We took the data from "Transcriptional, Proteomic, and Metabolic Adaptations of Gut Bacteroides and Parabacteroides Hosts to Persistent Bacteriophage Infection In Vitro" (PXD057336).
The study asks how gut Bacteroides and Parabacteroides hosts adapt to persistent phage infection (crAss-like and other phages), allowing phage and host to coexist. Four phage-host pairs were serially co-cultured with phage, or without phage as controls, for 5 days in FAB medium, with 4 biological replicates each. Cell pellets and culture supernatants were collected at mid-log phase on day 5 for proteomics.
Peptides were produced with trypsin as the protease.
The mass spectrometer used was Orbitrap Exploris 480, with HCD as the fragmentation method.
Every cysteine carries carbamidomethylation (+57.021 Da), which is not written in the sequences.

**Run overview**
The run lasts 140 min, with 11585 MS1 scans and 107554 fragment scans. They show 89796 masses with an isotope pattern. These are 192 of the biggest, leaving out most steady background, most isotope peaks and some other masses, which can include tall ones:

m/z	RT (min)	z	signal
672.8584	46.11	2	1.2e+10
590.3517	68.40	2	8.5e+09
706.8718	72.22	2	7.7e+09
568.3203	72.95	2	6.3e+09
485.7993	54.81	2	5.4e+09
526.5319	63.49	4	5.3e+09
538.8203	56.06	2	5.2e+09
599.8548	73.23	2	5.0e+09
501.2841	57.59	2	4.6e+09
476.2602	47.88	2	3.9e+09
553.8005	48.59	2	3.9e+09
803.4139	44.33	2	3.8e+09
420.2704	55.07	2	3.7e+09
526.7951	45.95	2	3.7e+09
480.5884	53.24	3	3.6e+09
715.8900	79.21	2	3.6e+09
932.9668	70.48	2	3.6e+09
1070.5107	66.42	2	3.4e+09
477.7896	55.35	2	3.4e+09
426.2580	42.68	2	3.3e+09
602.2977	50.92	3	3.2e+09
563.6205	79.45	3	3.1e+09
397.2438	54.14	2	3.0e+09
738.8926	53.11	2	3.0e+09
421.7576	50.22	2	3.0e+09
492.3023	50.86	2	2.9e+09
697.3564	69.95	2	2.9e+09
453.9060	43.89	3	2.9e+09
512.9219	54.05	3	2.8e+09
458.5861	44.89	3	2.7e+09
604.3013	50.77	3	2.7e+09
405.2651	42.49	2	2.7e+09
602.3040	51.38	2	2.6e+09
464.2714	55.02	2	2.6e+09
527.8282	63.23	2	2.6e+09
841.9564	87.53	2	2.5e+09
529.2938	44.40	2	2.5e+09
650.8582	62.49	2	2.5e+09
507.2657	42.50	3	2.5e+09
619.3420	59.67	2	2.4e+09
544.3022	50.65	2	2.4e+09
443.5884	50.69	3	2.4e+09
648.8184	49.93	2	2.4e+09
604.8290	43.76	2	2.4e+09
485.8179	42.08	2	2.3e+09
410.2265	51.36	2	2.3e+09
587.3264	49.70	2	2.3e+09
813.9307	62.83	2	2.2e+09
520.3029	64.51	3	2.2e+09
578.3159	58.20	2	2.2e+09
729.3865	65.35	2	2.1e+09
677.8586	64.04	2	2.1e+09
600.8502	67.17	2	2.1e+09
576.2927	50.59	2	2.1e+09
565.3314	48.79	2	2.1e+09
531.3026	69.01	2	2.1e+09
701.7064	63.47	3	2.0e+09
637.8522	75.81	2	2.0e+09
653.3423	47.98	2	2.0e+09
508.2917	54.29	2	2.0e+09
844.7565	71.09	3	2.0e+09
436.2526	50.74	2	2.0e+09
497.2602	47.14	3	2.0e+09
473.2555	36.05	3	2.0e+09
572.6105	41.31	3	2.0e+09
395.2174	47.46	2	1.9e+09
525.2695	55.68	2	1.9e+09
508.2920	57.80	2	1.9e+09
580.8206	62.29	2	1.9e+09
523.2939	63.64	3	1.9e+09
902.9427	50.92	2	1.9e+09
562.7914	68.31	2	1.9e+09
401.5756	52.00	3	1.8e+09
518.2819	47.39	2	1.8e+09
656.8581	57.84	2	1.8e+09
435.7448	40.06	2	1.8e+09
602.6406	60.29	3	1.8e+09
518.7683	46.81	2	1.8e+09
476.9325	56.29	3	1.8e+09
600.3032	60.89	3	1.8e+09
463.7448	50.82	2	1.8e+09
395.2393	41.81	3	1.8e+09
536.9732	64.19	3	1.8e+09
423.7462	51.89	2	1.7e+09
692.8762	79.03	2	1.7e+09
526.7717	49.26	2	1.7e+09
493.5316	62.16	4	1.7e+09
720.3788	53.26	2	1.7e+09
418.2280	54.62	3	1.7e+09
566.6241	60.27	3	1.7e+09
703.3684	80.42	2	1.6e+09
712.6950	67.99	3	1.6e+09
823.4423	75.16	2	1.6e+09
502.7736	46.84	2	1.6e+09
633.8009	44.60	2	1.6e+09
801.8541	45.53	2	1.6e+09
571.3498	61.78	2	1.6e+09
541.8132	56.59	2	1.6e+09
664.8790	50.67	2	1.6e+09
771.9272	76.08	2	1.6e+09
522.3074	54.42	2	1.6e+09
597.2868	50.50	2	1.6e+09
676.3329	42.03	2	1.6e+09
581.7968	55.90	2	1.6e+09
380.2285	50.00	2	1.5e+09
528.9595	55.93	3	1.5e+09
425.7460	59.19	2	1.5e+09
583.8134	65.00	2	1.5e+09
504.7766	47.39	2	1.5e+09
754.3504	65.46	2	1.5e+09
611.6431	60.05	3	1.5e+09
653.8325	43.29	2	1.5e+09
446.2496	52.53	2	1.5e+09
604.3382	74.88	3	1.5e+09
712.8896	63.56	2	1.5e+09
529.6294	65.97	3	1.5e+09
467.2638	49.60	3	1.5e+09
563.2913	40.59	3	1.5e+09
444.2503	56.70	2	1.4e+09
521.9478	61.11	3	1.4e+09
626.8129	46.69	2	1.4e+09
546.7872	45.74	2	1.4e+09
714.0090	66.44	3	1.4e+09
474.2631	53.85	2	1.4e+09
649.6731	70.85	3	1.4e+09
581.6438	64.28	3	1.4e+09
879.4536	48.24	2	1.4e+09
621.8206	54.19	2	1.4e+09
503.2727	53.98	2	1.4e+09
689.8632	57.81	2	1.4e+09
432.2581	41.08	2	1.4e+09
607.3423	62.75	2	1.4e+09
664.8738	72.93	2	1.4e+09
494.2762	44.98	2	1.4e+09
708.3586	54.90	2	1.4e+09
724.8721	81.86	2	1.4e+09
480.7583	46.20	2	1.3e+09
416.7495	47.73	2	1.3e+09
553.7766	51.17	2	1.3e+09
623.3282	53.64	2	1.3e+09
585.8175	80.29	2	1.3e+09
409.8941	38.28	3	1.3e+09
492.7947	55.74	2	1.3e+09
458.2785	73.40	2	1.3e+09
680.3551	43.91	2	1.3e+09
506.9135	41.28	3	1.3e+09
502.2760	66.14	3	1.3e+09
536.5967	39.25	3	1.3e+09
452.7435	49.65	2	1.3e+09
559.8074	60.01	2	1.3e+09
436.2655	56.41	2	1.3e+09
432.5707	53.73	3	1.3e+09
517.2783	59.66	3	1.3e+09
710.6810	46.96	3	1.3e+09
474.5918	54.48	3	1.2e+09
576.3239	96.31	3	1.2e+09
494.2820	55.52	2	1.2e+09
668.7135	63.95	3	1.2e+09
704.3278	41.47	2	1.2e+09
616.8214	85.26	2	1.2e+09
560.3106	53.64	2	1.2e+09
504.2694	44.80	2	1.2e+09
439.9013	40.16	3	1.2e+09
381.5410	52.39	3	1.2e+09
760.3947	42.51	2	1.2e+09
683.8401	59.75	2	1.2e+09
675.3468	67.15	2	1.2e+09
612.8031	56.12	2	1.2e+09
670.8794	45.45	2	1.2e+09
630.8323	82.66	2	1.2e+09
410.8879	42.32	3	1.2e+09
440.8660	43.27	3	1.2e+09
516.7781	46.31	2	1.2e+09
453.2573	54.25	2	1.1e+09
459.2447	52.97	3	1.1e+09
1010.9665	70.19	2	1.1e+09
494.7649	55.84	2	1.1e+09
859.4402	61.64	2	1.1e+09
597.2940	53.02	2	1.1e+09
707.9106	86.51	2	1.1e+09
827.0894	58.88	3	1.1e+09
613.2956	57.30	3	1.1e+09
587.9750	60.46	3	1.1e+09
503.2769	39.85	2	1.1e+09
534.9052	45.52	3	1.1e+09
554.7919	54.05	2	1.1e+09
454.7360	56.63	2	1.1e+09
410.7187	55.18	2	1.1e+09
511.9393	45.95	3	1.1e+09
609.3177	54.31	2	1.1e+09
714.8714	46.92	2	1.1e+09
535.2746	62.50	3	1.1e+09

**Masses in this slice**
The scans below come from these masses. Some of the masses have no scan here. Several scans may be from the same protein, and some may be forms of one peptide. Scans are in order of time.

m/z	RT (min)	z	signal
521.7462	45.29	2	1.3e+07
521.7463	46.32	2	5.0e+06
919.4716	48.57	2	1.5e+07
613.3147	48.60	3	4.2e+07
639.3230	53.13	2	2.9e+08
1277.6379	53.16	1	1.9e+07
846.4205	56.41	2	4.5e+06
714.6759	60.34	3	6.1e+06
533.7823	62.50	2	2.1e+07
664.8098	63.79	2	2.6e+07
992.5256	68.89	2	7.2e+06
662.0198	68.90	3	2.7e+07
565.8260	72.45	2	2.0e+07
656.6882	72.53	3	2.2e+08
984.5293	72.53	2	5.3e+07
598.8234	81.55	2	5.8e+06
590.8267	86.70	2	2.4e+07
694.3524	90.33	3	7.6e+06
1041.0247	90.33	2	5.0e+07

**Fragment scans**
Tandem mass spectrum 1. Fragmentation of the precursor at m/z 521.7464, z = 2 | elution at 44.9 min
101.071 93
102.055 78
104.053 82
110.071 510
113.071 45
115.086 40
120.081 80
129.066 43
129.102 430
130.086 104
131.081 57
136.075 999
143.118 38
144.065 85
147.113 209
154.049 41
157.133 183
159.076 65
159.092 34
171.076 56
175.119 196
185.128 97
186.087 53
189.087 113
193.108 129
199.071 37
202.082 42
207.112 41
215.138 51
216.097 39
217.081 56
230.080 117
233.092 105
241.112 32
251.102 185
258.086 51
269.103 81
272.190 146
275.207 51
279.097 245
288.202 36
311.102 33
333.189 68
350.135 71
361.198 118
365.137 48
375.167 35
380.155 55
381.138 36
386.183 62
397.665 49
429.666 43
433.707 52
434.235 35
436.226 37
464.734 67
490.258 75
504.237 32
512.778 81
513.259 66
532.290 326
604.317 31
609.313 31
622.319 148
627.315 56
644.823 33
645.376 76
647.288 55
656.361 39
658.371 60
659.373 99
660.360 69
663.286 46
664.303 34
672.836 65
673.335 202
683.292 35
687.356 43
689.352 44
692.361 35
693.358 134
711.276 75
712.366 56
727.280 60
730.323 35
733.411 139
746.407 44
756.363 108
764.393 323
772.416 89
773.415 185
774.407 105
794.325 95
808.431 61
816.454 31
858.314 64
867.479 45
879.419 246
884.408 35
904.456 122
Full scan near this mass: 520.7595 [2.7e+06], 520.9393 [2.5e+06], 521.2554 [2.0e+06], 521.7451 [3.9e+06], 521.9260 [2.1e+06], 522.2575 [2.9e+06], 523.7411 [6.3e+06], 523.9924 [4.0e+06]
What each peak is: 147.11 (y1) | 333.19 (y2) | 434.24 (y3) | 622.32 (y5) | 693.36 (y6) | 764.39 (y7) | 879.42 (y8) | 279.10 (b2) | 350.14 (b3) | 129.10 (y1-H2O) | 130.09 (y1-NH3) | 251.10 (a2) | 375.17 (internal STW) | 136.08 (imm. Y) | 159.09 (imm. W)
Assignment: YDAATSTWK (0.99)

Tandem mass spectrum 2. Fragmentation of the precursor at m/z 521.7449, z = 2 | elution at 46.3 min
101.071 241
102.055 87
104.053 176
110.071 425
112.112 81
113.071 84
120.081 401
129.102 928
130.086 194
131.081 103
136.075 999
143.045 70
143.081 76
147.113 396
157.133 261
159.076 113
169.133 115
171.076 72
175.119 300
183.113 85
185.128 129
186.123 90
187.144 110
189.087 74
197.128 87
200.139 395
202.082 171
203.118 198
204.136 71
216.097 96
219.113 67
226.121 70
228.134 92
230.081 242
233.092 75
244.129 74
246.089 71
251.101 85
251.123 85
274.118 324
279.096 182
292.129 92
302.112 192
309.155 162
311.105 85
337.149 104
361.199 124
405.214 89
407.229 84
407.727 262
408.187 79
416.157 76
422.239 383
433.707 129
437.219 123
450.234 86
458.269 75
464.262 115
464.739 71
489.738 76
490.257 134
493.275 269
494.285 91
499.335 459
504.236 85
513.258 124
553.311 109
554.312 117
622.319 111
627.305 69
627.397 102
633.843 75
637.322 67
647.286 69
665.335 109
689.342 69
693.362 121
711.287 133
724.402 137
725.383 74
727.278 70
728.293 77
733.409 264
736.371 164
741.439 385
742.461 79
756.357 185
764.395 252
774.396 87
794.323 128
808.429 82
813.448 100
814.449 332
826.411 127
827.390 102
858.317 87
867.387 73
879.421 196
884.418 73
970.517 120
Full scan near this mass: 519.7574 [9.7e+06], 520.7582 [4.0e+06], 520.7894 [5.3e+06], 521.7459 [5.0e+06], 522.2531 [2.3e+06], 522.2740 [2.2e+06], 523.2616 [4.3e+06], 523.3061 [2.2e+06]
Same precursor as scan 1. Shared peaks include that scan's b2, y1, y5, y6, y7 and y8.
What each peak is: 147.11 (y1) | 622.32 (y5) | 693.36 (y6) | 764.40 (y7) | 879.42 (y8) | 279.10 (b2) | 129.10 (y1-H2O) | 130.09 (y1-NH3) | 251.10 (a2) | 136.08 (imm. Y)
Assignment: YDAATSTWK (0.99)

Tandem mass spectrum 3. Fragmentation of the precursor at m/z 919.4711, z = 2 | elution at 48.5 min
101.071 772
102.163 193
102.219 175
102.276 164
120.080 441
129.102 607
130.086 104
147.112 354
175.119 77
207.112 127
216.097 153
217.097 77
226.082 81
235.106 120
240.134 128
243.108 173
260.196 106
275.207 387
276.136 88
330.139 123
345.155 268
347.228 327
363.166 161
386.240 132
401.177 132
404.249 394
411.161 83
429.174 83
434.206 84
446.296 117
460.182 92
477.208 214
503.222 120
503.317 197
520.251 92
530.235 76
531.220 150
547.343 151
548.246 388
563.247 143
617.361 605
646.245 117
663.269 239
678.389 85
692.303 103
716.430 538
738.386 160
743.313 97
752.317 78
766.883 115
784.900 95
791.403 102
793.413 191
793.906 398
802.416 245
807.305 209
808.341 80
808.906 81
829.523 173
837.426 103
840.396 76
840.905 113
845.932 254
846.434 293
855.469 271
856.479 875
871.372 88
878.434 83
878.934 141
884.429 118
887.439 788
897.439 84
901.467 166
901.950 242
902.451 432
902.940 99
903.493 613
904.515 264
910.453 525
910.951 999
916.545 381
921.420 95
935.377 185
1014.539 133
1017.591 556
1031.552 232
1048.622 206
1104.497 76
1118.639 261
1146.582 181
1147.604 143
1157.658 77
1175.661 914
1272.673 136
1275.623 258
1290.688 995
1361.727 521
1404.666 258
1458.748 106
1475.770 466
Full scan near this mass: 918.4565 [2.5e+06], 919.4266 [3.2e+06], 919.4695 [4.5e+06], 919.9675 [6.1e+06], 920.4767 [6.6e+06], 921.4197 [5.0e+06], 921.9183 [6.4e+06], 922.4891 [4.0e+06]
What each peak is: 147.11 (y1) | 275.21 (y2) | 404.25 (y3) | 503.32 (y4) | 617.36 (y5) | 716.43 (y6) | 916.55 (y8) | 1017.59 (y9) | 1118.64 (y10) | 1175.66 (y11) | 1290.69 (y12) | 1361.73 (y13) | 1475.77 (y14) | 738.39 (y14 2+) | 802.42 (y15 2+) | 845.93 (y16 2+) | 235.11 (b2) | 363.17 (b3) | 477.21 (b4) | 548.25 (b5) | 663.27 (b6) | 129.10 (y1-H2O) | 130.09 (y1-NH3) | 386.24 (y3-H2O) | 1157.66 (y11-H2O) | 1272.67 (y12-H2O) | 1458.75 (y14-NH3) | 793.41 (y15-H2O 2+) | 793.91 (y15-NH3 2+) | 217.10 (b2-H2O) | 345.16 (b3-H2O) | 460.18 (b4-NH3) | 530.24 (b5-H2O) | 531.22 (b5-NH3) | 646.25 (b6-NH3) | 1104.50 (b11-H2O) | 207.11 (a2) | 520.25 (a5) | 910.45 (precursor-H2O 2+) | 910.95 (precursor-NH3 2+) | 216.10 (internal SQ) | 243.11 (internal QN) | 330.14 (internal SQN) | 401.18 (internal SQNA) | 429.17 (internal QNAD) | 101.07 (imm. Q) | 120.08 (imm. F) | 846.43 (y16 2+ iso1)
Assignment: FSQNADGTTSIVNVEKK (0.99)
Apparently also in the isolation window: ASM[+15.9949]KEEDQPQMTVSLK, charge 2, m/z 919.44; its peaks: 260.20 (y2) | 347.23 (y3) | 434.21 (b4) | 446.30 (y4) | 547.34 (y5) | 563.25 (b5) | 903.49 (y8) | 935.38 (b8) | 1031.55 (y9) | 1146.58 (y10) | 1275.62 (y11) | 1404.67 (y12)

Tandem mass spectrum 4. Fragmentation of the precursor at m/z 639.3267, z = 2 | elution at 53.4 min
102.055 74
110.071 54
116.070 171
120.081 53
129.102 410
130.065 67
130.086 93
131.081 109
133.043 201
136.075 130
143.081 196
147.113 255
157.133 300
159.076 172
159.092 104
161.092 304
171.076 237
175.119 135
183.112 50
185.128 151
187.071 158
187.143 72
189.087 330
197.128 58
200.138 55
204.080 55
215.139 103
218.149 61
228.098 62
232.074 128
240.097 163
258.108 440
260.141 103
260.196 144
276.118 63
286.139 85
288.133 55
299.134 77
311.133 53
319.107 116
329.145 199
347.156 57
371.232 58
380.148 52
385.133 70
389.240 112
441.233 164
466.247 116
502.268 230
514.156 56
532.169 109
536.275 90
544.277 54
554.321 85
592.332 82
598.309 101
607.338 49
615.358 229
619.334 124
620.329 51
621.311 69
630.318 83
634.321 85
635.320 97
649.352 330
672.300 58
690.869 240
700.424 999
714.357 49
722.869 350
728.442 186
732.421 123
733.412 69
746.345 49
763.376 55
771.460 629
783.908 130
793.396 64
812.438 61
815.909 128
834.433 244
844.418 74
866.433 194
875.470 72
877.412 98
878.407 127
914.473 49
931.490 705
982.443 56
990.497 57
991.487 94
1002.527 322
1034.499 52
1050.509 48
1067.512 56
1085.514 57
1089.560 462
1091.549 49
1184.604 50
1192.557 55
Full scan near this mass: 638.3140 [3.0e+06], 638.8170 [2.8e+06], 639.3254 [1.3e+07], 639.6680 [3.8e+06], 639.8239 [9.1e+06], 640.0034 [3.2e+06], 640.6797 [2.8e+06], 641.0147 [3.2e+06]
What each peak is: 147.11 (y1) | 260.20 (y2) | 389.24 (y3) | 700.42 (y6) | 771.46 (y7) | 931.49 (y8) | 466.25 (y8 2+) | 1002.53 (y9) | 1089.56 (y10) | 189.09 (b2) | 276.12 (b3) | 347.16 (b4) | 129.10 (y1-H2O) | 130.09 (y1-NH3) | 371.23 (y3-H2O) | 914.47 (y8-NH3) | 536.28 (y10-H2O 2+) | 171.08 (b2-H2O) | 258.11 (b3-H2O) | 329.15 (b4-H2O) | 161.09 (a2) | 630.32 (precursor-H2O 2+) | 319.11 (internal SAC) | 441.23 (internal PTIE) | 554.32 (internal PTIEI) | 102.06 (imm. E) | 133.04 (imm. C(cam))
Assignment: STSACAPTIEIK (0.99)
Apparently also in the isolation window: EGSEM[+15.9949]LINNVR, charge 2, m/z 639.31; its peaks: 175.12 (y1) | 187.07 (b2) | 615.36 (y5) | 728.44 (y6) | 875.47 (y7) | 1091.55 (y9)

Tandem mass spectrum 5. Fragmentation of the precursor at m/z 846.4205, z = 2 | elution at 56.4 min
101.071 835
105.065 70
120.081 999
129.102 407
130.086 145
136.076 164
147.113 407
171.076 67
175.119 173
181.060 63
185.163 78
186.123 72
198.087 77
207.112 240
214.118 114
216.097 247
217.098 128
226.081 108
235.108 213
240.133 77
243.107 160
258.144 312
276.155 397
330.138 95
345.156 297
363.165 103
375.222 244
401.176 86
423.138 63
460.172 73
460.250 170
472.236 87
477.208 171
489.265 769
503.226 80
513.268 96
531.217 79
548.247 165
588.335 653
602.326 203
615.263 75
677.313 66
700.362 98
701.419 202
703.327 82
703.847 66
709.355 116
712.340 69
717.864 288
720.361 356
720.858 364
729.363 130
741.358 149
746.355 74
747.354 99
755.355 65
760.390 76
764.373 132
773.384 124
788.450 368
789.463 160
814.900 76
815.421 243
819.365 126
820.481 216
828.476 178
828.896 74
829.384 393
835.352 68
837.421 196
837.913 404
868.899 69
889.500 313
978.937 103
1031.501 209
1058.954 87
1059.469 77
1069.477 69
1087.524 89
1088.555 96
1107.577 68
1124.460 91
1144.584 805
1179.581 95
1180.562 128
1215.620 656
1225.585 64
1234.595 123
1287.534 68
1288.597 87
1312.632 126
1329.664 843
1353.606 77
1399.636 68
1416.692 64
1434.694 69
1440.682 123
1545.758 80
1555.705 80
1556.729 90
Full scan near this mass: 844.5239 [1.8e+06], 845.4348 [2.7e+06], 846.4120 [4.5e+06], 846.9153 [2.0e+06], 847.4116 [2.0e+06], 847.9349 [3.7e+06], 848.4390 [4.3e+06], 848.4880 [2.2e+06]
What each peak is: 147.11 (y1) | 276.16 (y2) | 375.22 (y3) | 489.27 (y4) | 588.34 (y5) | 701.42 (y6) | 788.45 (y7) | 889.50 (y8) | 1144.58 (y11) | 1215.62 (y12) | 1329.66 (y13) | 729.36 (y14 2+) | 235.11 (b2) | 363.17 (b3) | 477.21 (b4) | 548.25 (b5) | 129.10 (y1-H2O) | 130.09 (y1-NH3) | 258.14 (y2-H2O) | 472.24 (y4-NH3) | 1312.63 (y13-NH3) | 1440.68 (y14-NH3) | 720.36 (y14-H2O 2+) | 720.86 (y14-NH3 2+) | 764.37 (y15-NH3 2+) | 217.10 (b2-H2O) | 345.16 (b3-H2O) | 531.22 (b5-NH3) | 1399.64 (b14-NH3) | 207.11 (a2) | 186.12 (internal VN-CO) | 198.09 (internal SQ-H2O) | 214.12 (internal VN) | 216.10 (internal SQ) | 226.08 (internal AD[-18.0106]G) | 243.11 (internal QN) | 330.14 (internal SQN) | 401.18 (internal SQNA) | 101.07 (imm. Q) | 120.08 (imm. F)
Assignment: FSQNAD[-18.0106]GTTSIVNVEK (0.45); FSQNADGT[-18.0106]TSIVNVEK (0.45)
Too few site-determining ions to place the modification firmly.

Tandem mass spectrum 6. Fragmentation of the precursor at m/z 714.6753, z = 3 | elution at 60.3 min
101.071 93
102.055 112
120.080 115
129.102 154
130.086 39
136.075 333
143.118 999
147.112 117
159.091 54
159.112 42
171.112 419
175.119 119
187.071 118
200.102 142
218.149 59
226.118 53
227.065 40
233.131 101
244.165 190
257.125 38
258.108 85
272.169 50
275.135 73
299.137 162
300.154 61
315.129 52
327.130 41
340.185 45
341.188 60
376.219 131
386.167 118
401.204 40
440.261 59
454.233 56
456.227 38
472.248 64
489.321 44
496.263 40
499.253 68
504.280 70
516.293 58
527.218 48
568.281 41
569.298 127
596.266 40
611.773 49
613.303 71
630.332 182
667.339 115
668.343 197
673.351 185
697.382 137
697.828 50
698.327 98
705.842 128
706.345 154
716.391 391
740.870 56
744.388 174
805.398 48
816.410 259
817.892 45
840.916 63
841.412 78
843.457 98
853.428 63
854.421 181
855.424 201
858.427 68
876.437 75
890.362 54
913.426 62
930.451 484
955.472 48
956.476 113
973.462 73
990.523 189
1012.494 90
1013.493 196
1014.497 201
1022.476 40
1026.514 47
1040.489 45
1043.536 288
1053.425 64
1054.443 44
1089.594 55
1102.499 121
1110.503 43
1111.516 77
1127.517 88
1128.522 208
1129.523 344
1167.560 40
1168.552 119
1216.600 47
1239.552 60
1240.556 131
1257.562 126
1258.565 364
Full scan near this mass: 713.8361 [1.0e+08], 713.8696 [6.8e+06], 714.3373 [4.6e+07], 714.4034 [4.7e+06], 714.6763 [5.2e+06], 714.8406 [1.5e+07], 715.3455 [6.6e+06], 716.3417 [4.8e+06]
What each peak is: 147.11 (y1) | 673.35 (y6) | 744.39 (y7) | 843.46 (y8) | 990.52 (y9) | 1089.59 (y10) | 740.87 (y14 2+) | 805.40 (y15 2+) | 840.92 (y16 2+) | 876.44 (y17 2+) | 890.36 (b10) | 1053.43 (b11) | 129.10 (y1-H2O) | 130.09 (y1-NH3) | 226.12 (b3-H2O) | 159.11 (a2) | 102.06 (imm. E) | 120.08 (imm. F) | 136.08 (imm. Y) | 841.41 (y16 2+ iso1)
Assignment: VSGM[+15.9949]AAEGGNYVFVAPDKEGK (0.90)
Apparently also in the isolation window: GIEDGTWYQGTAK, charge 2, m/z 713.33; its peaks: 171.11 (b2) | 218.15 (y2) | 300.15 (b3) | 376.22 (y4) | 504.28 (y5) | 667.34 (y6)

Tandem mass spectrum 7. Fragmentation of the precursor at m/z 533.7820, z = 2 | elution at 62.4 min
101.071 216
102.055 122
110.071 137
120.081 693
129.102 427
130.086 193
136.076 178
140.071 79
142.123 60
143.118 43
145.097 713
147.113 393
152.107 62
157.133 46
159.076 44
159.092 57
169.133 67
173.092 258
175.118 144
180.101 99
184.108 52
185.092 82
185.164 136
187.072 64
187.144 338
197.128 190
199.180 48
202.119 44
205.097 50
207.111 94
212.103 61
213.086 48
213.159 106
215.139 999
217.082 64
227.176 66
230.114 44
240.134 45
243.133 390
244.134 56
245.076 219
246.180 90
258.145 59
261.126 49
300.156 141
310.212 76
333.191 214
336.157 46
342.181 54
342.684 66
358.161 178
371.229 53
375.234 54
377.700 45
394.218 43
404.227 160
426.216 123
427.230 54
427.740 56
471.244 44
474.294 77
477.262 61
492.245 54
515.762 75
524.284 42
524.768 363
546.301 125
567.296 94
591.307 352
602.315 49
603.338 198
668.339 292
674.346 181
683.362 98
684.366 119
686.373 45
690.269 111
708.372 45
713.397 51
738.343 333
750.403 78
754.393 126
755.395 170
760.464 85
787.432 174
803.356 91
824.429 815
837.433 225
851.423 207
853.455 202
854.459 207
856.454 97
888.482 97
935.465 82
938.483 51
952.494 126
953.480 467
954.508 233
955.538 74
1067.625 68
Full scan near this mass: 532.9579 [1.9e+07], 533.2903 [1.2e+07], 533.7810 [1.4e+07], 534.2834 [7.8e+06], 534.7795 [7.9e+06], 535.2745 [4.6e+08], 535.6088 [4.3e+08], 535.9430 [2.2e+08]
What each peak is: 147.11 (y1) | 333.19 (y2) | 404.23 (y3) | 567.30 (y4) | 668.34 (y5) | 824.43 (y7) | 953.48 (y8) | 243.13 (b2) | 300.16 (b3) | 129.10 (y1-H2O) | 130.09 (y1-NH3) | 935.47 (y8-H2O) | 215.14 (a2) | 240.13 (internal GVT-H2O) | 258.15 (internal GVT) | 336.16 (internal TYA) | 102.06 (imm. E) | 136.08 (imm. Y) | 159.09 (imm. W)
Assignment: LEGVTYAWK (0.99)
Apparently also in the isolation window: QTSFEDLVK, charge 2, m/z 533.77; its peaks: 230.11 (b2) | 246.18 (y2) | 474.29 (y4) | 603.34 (y5) | 750.40 (y6) | 837.43 (y7) | 938.48 (y8)

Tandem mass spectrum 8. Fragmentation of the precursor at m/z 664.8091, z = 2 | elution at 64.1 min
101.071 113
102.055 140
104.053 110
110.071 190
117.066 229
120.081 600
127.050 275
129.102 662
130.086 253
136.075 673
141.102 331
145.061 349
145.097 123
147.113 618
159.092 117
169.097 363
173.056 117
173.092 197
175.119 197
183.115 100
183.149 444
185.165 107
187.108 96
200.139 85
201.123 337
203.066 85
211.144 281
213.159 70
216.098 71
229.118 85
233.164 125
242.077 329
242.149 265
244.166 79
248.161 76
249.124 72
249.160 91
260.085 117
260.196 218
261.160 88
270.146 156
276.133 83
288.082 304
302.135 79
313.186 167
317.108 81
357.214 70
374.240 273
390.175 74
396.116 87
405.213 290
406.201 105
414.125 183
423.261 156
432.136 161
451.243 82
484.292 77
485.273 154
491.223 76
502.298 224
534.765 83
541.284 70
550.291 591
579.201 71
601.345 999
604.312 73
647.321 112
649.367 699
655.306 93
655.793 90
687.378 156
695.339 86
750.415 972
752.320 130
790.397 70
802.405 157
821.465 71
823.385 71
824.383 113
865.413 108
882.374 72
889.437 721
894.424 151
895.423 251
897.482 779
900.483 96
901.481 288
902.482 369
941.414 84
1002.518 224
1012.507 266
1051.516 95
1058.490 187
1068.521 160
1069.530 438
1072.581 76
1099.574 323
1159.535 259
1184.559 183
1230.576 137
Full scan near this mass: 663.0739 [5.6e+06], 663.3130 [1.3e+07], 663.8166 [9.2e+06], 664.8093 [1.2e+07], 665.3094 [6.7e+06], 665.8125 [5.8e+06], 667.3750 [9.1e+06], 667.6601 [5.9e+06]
What each peak is: 147.11 (y1) | 260.20 (y2) | 374.24 (y3) | 502.30 (y4) | 649.37 (y5) | 750.42 (y6) | 897.48 (y7) | 1012.51 (y8) | 1069.53 (y9) | 1184.56 (y10) | 145.06 (b2) | 260.09 (b3) | 317.11 (b4) | 432.14 (b5) | 579.20 (b6) | 129.10 (y1-H2O) | 130.09 (y1-NH3) | 357.21 (y3-NH3) | 485.27 (y4-NH3) | 1051.52 (y9-H2O) | 127.05 (b2-H2O) | 242.08 (b3-H2O) | 414.13 (b5-H2O) | 117.07 (a2) | 288.08 (internal DGD) | 390.18 (internal FQN) | 491.22 (internal TFQN) | 101.07 (imm. Q) | 120.08 (imm. F)
Assignment: GSDGDFTFQNIK (0.99)

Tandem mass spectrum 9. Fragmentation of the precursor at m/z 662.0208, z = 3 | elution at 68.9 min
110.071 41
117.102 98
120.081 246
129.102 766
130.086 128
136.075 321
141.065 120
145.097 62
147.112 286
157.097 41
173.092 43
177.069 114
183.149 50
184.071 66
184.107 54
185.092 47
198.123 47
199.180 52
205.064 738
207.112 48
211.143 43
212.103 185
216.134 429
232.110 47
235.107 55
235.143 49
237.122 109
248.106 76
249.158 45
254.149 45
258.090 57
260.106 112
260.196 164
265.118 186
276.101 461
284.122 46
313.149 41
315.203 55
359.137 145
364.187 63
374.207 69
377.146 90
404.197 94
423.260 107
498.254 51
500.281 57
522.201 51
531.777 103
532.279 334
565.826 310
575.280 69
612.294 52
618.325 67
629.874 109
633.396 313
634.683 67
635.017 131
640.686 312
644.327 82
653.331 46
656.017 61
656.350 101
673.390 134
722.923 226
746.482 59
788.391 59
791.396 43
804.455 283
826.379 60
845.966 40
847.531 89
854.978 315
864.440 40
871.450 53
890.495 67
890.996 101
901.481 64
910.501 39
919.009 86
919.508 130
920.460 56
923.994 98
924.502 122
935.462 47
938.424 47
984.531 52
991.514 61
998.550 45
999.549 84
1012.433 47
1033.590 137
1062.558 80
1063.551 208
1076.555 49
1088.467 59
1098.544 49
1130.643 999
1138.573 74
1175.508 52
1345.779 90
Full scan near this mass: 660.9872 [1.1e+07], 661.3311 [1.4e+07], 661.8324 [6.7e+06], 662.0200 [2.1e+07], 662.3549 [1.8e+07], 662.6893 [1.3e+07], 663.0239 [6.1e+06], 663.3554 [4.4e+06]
What each peak is: 147.11 (y1) | 260.20 (y2) | 423.26 (y3) | 633.40 (y5) | 746.48 (y6) | 847.53 (y7) | 1033.59 (y9) | 1130.64 (y10) | 565.83 (y10 2+) | 629.87 (y11 2+) | 1345.78 (y12) | 673.39 (y12 2+) | 722.92 (y13 2+) | 804.46 (y14 2+) | 854.98 (y15 2+) | 890.50 (y16 2+) | 919.01 (y17 2+) | 205.06 (b2) | 276.10 (b3) | 377.15 (b4) | 129.10 (y1-H2O) | 130.09 (y1-NH3) | 845.97 (y15-H2O 2+) | 910.50 (y17-NH3 2+) | 141.07 (b2-CH4SO) | 212.10 (b3-CH4SO) | 258.09 (b3-H2O) | 313.15 (b4-CH4SO) | 359.14 (b4-H2O) | 522.20 (b5-H2O) | 575.28 (b6-CH4SO) | 177.07 (a2) | 248.11 (a3) | 640.69 (precursor-CH4SO 3+) | 656.02 (precursor-H2O 3+) | 145.10 (internal AT-CO) | 173.09 (internal AT) | 183.15 (internal LP-CO) | 198.12 (internal SK-H2O) | 211.14 (internal LP) | 216.13 (internal SK) | 237.12 (internal TY-CO) | 265.12 (internal TY) | 284.12 (internal PGE) | 315.20 (internal VSK) | 364.19 (internal TYV) | 374.21 (internal PIY) | 498.25 (internal PGETL) | 136.08 (imm. Y) | 656.35 (precursor-H2O 3+ iso1) | 891.00 (y16 2+ iso1) | 919.51 (y17 2+ iso1)
Assignment: M[+15.9949]GATYVSKPGETLPIYLK (0.99)

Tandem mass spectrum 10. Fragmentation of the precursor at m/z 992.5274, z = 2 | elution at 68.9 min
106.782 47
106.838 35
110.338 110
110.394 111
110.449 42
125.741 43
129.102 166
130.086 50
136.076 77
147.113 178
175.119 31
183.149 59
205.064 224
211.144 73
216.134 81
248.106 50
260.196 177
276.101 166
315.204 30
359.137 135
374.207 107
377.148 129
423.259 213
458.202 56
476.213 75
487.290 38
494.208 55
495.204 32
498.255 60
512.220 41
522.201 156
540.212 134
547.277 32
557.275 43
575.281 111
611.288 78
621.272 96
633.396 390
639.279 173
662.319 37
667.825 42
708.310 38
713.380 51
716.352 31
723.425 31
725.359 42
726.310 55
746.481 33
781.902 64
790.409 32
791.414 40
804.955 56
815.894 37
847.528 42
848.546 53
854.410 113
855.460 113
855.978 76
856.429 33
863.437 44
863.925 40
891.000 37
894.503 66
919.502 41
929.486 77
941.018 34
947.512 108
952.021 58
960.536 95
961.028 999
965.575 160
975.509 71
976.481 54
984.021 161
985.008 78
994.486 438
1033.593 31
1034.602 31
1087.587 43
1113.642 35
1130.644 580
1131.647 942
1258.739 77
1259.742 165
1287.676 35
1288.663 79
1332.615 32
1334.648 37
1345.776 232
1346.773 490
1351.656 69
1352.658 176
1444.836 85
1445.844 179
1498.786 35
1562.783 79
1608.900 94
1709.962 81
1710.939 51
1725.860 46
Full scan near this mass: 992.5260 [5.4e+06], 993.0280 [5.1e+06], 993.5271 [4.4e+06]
The same neutral mass as scan 9, at another charge and at about the same time. Shared peaks include that scan's y2, y3, y5, y6, y7, y9, y10 and y12.
What each peak is: 147.11 (y1) | 260.20 (y2) | 423.26 (y3) | 633.40 (y5) | 746.48 (y6) | 847.53 (y7) | 1033.59 (y9) | 1130.64 (y10) | 1258.74 (y11) | 1345.78 (y12) | 1444.84 (y13) | 205.06 (b2) | 276.10 (b3) | 377.15 (b4) | 540.21 (b5) | 639.28 (b6) | 726.31 (b7) | 854.41 (b8) | 1351.66 (b13) | 129.10 (y1-H2O) | 130.09 (y1-NH3) | 359.14 (b4-H2O) | 476.21 (b5-CH4SO) | 522.20 (b5-H2O) | 575.28 (b6-CH4SO) | 621.27 (b6-H2O) | 790.41 (b8-CH4SO) | 248.11 (a3) | 512.22 (a5) | 611.29 (a6) | 984.02 (precursor-NH3 2+) | 315.20 (internal VSK) | 374.21 (internal PIY) | 487.29 (internal LPIY) | 498.26 (internal PGETL) | 136.08 (imm. Y) | 1034.60 (y9 iso1)
Assignment: M[+15.9949]GATYVSKPGETLPIYLK (0.99)

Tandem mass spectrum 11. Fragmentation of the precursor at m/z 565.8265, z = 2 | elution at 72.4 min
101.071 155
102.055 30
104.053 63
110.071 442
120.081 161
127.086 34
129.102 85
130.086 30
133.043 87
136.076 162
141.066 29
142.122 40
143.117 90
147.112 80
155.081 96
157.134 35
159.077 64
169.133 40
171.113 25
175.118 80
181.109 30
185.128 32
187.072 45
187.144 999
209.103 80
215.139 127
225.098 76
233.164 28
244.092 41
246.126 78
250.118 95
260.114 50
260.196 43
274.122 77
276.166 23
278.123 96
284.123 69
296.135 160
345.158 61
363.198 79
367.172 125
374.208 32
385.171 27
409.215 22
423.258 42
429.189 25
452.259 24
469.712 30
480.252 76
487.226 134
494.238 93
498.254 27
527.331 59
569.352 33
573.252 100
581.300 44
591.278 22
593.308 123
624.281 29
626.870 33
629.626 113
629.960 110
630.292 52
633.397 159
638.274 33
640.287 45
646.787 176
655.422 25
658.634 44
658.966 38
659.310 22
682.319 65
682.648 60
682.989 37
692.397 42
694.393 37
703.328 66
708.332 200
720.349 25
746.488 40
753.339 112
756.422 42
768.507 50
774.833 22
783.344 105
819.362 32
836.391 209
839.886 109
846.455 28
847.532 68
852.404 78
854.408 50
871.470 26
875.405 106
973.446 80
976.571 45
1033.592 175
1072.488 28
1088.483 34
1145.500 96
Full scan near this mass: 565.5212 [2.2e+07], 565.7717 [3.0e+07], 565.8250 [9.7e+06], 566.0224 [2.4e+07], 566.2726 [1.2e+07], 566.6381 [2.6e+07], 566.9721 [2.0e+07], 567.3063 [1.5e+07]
Against scan 10, the neutral mass is about 853.40 Da lighter. Shared peaks include that scan's y1, y2, y3, y5, y6, y7 and y9. Moved by the same mass: that scan's b13 to 498.25 (b5 here).
What each peak is: 147.11 (y1) | 260.20 (y2) | 423.26 (y3) | 633.40 (y5) | 746.49 (y6) | 847.53 (y7) | 976.57 (y8) | 1033.59 (y9) | 155.08 (b2) | 284.12 (b3) | 385.17 (b4) | 498.25 (b5) | 129.10 (y1-H2O) | 130.09 (y1-NH3) | 127.09 (a2) | 102.06 (imm. E) | 136.08 (imm. Y)
Assignment: PGETLPIYLK (0.90)

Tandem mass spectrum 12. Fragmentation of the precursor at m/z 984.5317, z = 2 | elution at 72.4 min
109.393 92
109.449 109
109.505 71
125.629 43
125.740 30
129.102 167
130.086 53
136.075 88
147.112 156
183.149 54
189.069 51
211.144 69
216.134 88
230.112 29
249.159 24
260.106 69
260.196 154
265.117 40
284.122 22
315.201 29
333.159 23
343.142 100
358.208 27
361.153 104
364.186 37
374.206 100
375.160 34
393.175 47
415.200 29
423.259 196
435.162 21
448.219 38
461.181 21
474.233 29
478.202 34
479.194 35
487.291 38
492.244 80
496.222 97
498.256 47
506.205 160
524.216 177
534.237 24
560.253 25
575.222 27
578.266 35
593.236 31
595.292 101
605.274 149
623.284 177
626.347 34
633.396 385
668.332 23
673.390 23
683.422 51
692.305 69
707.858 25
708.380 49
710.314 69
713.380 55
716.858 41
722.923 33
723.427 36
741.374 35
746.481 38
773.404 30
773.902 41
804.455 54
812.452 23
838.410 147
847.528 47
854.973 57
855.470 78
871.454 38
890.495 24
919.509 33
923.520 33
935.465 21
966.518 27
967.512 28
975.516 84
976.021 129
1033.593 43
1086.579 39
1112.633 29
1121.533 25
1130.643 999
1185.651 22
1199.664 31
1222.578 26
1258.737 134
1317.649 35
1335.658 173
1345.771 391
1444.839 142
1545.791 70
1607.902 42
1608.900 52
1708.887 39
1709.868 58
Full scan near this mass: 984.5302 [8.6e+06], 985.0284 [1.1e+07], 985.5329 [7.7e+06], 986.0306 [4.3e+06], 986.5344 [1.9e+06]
Relative to scan 10, this peptide measures about 15.99 Da lighter. The peaks in common include that scan's y5, y6, y7, y9, y10, y11, y12 and y13. Shifted by that mass: scan 10's b2 to 189.07, b3 to 260.11, b4 to 361.15, b5 to 524.22, b6 to 623.28.
What each peak is: 147.11 (y1) | 260.20 (y2) | 423.26 (y3) | 633.40 (y5) | 746.48 (y6) | 847.53 (y7) | 1033.59 (y9) | 1130.64 (y10) | 1258.74 (y11) | 1345.77 (y12) | 673.39 (y12 2+) | 1444.84 (y13) | 722.92 (y13 2+) | 1607.90 (y14) | 804.46 (y14 2+) | 854.97 (y15 2+) | 890.50 (y16 2+) | 189.07 (b2) | 260.11 (b3) | 361.15 (b4) | 524.22 (b5) | 623.28 (b6) | 710.31 (b7) | 838.41 (b8) | 935.47 (b9) | 1121.53 (b11) | 1222.58 (b12) | 1335.66 (b13) | 668.33 (b13 2+) | 716.86 (b14 2+) | 1545.79 (b15) | 773.40 (b15 2+) | 129.10 (y1-H2O) | 130.09 (y1-NH3) | 1112.63 (y10-H2O) | 343.14 (b4-H2O) | 506.21 (b5-H2O) | 605.27 (b6-H2O) | 692.31 (b7-H2O) | 1317.65 (b13-H2O) | 707.86 (b14-H2O 2+) | 333.16 (a4) | 496.22 (a5) | 595.29 (a6) | 975.52 (precursor-H2O 2+) | 976.02 (precursor-NH3 2+) | 183.15 (internal LP-CO) | 211.14 (internal LP) | 216.13 (internal SK) | 230.11 (internal GAT) | 265.12 (internal TY) | 284.12 (internal PGE) | 315.20 (internal VSK) | 364.19 (internal TYV) | 374.21 (internal PIY) | 393.18 (internal GATY) | 487.29 (internal LPIY) | 498.26 (internal PGETL) | 136.08 (imm. Y) | 723.43 (y13 2+ iso1) | 773.90 (b15 2+ iso1) | 855.47 (y15 2+ iso1) | 1608.90 (y14 iso1)
Assignment: MGATYVSKPGETLPIYLK (0.99)

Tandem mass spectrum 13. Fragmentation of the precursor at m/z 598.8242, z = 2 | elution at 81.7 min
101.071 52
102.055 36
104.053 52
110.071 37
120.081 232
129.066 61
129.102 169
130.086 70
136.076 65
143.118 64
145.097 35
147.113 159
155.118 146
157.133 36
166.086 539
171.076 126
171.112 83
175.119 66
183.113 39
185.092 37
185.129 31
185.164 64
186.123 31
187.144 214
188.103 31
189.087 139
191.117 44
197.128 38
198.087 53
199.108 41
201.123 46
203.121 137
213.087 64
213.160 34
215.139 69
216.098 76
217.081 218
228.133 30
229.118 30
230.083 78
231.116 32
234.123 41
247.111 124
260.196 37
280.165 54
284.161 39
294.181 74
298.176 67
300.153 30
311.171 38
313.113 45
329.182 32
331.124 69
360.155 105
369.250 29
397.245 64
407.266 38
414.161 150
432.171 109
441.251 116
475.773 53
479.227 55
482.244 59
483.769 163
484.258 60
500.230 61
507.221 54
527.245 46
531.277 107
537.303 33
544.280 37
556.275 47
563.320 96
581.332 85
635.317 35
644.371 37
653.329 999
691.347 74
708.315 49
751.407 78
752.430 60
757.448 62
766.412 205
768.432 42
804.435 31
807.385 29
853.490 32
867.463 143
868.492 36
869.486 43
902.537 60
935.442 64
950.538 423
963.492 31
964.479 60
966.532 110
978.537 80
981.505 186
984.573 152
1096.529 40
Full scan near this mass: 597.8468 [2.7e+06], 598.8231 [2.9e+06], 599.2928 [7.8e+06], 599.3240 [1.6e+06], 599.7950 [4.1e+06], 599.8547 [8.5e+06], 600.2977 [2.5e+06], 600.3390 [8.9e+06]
What each peak is: 147.11 (y1) | 260.20 (y2) | 407.27 (y3) | 752.43 (y6) | 853.49 (y7) | 950.54 (y8) | 475.77 (y8 2+) | 247.11 (b2) | 129.10 (y1-H2O) | 130.09 (y1-NH3) | 183.11 (b2-CH4SO) | 280.17 (b3-CH4SO) | 104.05 (imm. M) | 120.08 (imm. F)
Assignment: VM[+15.9949]PTTMLFIK (0.75); VMPTTM[+15.9949]LFIK (0.15)
Too few site-determining ions to place the modification firmly.
Apparently also in the isolation window: TDNTIPDFFK, charge 2, m/z 599.29; its peaks: 217.08 (b2) | 294.18 (y2) | 331.12 (b3) | 432.17 (b4) | 441.25 (y3) | 556.28 (y4) | 653.33 (y5) | 766.41 (y6) | 867.46 (y7) | 981.51 (y8) | 1096.53 (y9)

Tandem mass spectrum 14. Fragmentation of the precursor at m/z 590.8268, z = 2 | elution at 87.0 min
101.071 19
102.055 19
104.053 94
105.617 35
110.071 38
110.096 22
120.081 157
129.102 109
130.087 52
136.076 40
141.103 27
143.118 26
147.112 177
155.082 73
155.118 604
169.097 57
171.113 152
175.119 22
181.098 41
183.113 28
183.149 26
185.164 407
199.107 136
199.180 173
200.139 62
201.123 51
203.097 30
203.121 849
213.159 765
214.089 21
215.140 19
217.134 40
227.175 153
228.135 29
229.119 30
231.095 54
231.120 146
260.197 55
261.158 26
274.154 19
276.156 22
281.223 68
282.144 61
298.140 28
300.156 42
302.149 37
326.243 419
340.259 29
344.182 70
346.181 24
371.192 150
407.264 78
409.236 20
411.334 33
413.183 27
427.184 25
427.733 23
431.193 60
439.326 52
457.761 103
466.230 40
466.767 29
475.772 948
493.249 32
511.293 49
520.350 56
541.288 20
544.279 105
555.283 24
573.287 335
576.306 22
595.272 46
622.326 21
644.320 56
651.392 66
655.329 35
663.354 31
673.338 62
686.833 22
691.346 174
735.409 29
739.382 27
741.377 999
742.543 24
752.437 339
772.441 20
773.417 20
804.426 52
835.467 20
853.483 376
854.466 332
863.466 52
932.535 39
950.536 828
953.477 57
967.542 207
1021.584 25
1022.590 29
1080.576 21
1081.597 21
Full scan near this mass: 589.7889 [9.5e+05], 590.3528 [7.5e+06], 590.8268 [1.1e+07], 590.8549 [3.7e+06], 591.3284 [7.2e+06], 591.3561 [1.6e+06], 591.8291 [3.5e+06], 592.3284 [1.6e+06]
What each peak is: 147.11 (y1) | 260.20 (y2) | 407.26 (y3) | 520.35 (y4) | 651.39 (y5) | 752.44 (y6) | 853.48 (y7) | 950.54 (y8) | 475.77 (y8 2+) | 541.29 (y9 2+) | 129.10 (y1-H2O) | 130.09 (y1-NH3) | 735.41 (y6-NH3) | 835.47 (y7-H2O) | 932.54 (y8-H2O) | 466.77 (y8-H2O 2+) | 203.12 (a2) | 282.14 (internal PTT-H2O) | 300.16 (internal PTT) | 346.18 (internal TML) | 431.19 (internal MPTT) | 493.25 (internal TMLF) | 544.28 (internal PTTML) | 691.35 (internal PTTMLF) | 104.05 (imm. M) | 120.08 (imm. F)
Assignment: VMPTTMLFIK (0.99)
Apparently also in the isolation window: VLILPAPAEEK, charge 2, m/z 590.35; its peaks: 213.16 (b2) | 276.16 (y2) | 326.24 (b3) | 439.33 (b4) | 573.29 (y5) | 644.32 (y6) | 741.38 (y7) | 854.47 (y8) | 967.54 (y9)

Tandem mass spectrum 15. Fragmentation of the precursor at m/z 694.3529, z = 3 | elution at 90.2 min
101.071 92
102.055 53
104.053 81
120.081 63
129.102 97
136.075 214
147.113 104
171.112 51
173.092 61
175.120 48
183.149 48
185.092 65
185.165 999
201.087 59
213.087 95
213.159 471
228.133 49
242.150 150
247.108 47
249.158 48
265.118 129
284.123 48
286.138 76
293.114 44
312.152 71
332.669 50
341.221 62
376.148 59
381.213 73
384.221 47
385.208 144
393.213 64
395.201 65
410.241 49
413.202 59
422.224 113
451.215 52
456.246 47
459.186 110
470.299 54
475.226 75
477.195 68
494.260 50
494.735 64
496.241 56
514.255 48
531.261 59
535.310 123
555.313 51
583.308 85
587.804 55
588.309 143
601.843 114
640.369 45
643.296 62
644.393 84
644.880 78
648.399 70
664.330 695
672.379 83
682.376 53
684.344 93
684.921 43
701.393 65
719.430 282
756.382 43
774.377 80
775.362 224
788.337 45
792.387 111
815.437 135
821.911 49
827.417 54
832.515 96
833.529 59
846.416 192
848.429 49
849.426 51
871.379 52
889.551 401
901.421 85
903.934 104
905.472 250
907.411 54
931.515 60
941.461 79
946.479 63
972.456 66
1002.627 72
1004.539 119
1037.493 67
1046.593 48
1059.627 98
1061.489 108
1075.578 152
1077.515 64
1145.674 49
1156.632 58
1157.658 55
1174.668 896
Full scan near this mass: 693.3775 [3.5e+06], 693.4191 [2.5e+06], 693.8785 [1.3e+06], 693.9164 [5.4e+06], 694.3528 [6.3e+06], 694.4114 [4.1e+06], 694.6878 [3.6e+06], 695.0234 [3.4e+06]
What each peak is: 147.11 (y1) | 381.21 (y3) | 496.24 (y4) | 664.33 (y6) | 332.67 (y6 2+) | 792.39 (y7) | 905.47 (y8) | 1004.54 (y9) | 1075.58 (y10) | 293.11 (b2) | 907.41 (b8) | 1077.52 (b10) | 129.10 (y1-H2O) | 774.38 (y7-H2O) | 775.36 (y7-NH3) | 494.26 (y9-NH3 2+) | 1156.63 (y11-H2O) | 376.15 (b3-H2O) | 477.20 (b4-H2O) | 788.34 (b7-H2O) | 102.06 (a1) | 265.12 (a2) | 284.12 (internal PAD) | 341.22 (internal VLQ) | 410.24 (internal LQPA) | 413.20 (internal TPDV) | 583.31 (internal PDVTVA) | 101.07 (imm. Q) | 136.08 (imm. Y)
Assignment: EYTTPDVTVAVLQPADYAK (0.99)
Apparently also in the isolation window: AEADKTVEQYMNLIDNAR, charge 3, m/z 694.34; its peaks: 175.12 (y1) | 201.09 (b2) | 475.23 (y4) | 588.31 (y5) | 701.39 (y6) | 815.44 (y7) | 946.48 (y8) | 972.46 (b9)

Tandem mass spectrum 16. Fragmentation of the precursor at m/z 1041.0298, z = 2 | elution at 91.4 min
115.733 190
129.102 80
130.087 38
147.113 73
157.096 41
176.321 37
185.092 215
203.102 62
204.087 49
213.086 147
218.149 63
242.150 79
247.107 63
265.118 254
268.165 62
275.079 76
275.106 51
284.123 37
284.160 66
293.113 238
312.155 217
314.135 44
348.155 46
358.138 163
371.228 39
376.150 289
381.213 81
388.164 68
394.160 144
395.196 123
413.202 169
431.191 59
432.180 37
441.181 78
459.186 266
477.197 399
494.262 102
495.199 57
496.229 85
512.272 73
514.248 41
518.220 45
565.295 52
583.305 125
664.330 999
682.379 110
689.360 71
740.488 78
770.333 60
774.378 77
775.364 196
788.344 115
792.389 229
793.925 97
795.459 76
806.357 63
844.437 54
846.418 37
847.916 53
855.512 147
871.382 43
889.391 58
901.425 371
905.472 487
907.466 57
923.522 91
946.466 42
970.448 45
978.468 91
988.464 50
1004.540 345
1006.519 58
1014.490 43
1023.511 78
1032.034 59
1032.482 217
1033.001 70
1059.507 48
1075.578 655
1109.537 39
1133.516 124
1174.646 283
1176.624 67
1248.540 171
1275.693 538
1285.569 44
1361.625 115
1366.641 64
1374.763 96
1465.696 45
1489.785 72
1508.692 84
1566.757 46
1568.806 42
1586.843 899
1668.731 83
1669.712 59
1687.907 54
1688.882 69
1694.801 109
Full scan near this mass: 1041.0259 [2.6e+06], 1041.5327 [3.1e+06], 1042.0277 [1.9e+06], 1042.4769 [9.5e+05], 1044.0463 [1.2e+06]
Same neutral mass as scan 15, at another charge. The peaks in common include scan 15's b2, y1, y3, y6, y7, y8, y9 and y10.
What each peak is: 147.11 (y1) | 218.15 (y2) | 381.21 (y3) | 664.33 (y6) | 792.39 (y7) | 905.47 (y8) | 1004.54 (y9) | 1075.58 (y10) | 1174.65 (y11) | 1275.69 (y12) | 1374.76 (y13) | 1489.79 (y14) | 1586.84 (y15) | 793.93 (y15 2+) | 293.11 (b2) | 394.16 (b3) | 806.36 (b7) | 129.10 (y1-H2O) | 130.09 (y1-NH3) | 774.38 (y7-H2O) | 775.36 (y7-NH3) | 494.26 (y9-NH3 2+) | 275.11 (b2-H2O) | 376.15 (b3-H2O) | 477.20 (b4-H2O) | 788.34 (b7-H2O) | 889.39 (b8-H2O) | 988.46 (b9-H2O) | 1059.51 (b10-H2O) | 265.12 (a2) | 185.09 (internal PD-CO) | 203.10 (internal TT) | 213.09 (internal PD) | 242.15 (internal LQ) | 284.12 (internal PAD) | 312.16 (internal PDV) | 314.14 (internal TPD) | 371.23 (internal VTVA) | 413.20 (internal TPDV) | 512.27 (internal PDVTV) | 518.22 (internal PADYA) | 583.31 (internal PDVTVA)
Assignment: EYTTPDVTVAVLQPADYAK (0.99)

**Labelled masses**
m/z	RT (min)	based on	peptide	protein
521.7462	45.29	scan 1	YDAATSTWK	DUF5017 domain-containing protein (A0AB37MBX6)
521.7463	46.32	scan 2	YDAATSTWK	DUF5017 domain-containing protein (A0AB37MBX6)
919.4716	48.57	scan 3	FSQNADGTTSIVNVEKK	DUF5017 domain-containing protein (A0AB37MBX6)
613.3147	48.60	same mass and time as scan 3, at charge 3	FSQNADGTTSIVNVEKK	DUF5017 domain-containing protein (A0AB37MBX6)
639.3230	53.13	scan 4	STSACAPTIEIK	DUF5017 domain-containing protein (A0AB37MBX6)
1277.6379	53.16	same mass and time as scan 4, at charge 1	STSACAPTIEIK	DUF5017 domain-containing protein (A0AB37MBX6)
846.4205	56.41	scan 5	FSQNAD[-18.0106]GTTSIVNVEK (site uncertain)	DUF5017 domain-containing protein (A0AB37MBX6)
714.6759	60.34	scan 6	VSGM[+15.9949]AAEGGNYVFVAPDKEGK	DUF5017 domain-containing protein (A0AB37MBX6)
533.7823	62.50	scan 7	LEGVTYAWK	DUF5017 domain-containing protein (A0AB37MBX6)
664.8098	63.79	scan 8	GSDGDFTFQNIK	DUF5017 domain-containing protein (A0AB37MBX6)
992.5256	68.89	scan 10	M[+15.9949]GATYVSKPGETLPIYLK	DUF5017 domain-containing protein (A0AB37MBX6)
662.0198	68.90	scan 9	M[+15.9949]GATYVSKPGETLPIYLK	DUF5017 domain-containing protein (A0AB37MBX6)
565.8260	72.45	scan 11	PGETLPIYLK	DUF5017 domain-containing protein (A0AB37MBX6)
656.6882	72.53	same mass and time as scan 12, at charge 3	MGATYVSKPGETLPIYLK	DUF5017 domain-containing protein (A0AB37MBX6)
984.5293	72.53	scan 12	MGATYVSKPGETLPIYLK	DUF5017 domain-containing protein (A0AB37MBX6)
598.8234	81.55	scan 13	VM[+15.9949]PTTMLFIK (site uncertain)	DUF5017 domain-containing protein (A0AB37MBX6)
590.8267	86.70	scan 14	VMPTTMLFIK	DUF5017 domain-containing protein (A0AB37MBX6)
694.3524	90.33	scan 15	EYTTPDVTVAVLQPADYAK	DUF5017 domain-containing protein (A0AB37MBX6)
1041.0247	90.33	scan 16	EYTTPDVTVAVLQPADYAK	DUF5017 domain-containing protein (A0AB37MBX6)

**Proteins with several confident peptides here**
- Scans 1, 2, 3, 4, 5, 6, 7, 8, 9, 10, 11, 12, 13, 14, 15 and 16: 11 peptides of DUF5017 domain-containing protein (DWZ32_12155, A0AB37MBX6, Bacteroides intestinalis). These scans cover residues 208-228, 308-324, 356-376, 490-501, 552-597 and 639-648 of its 814 residues.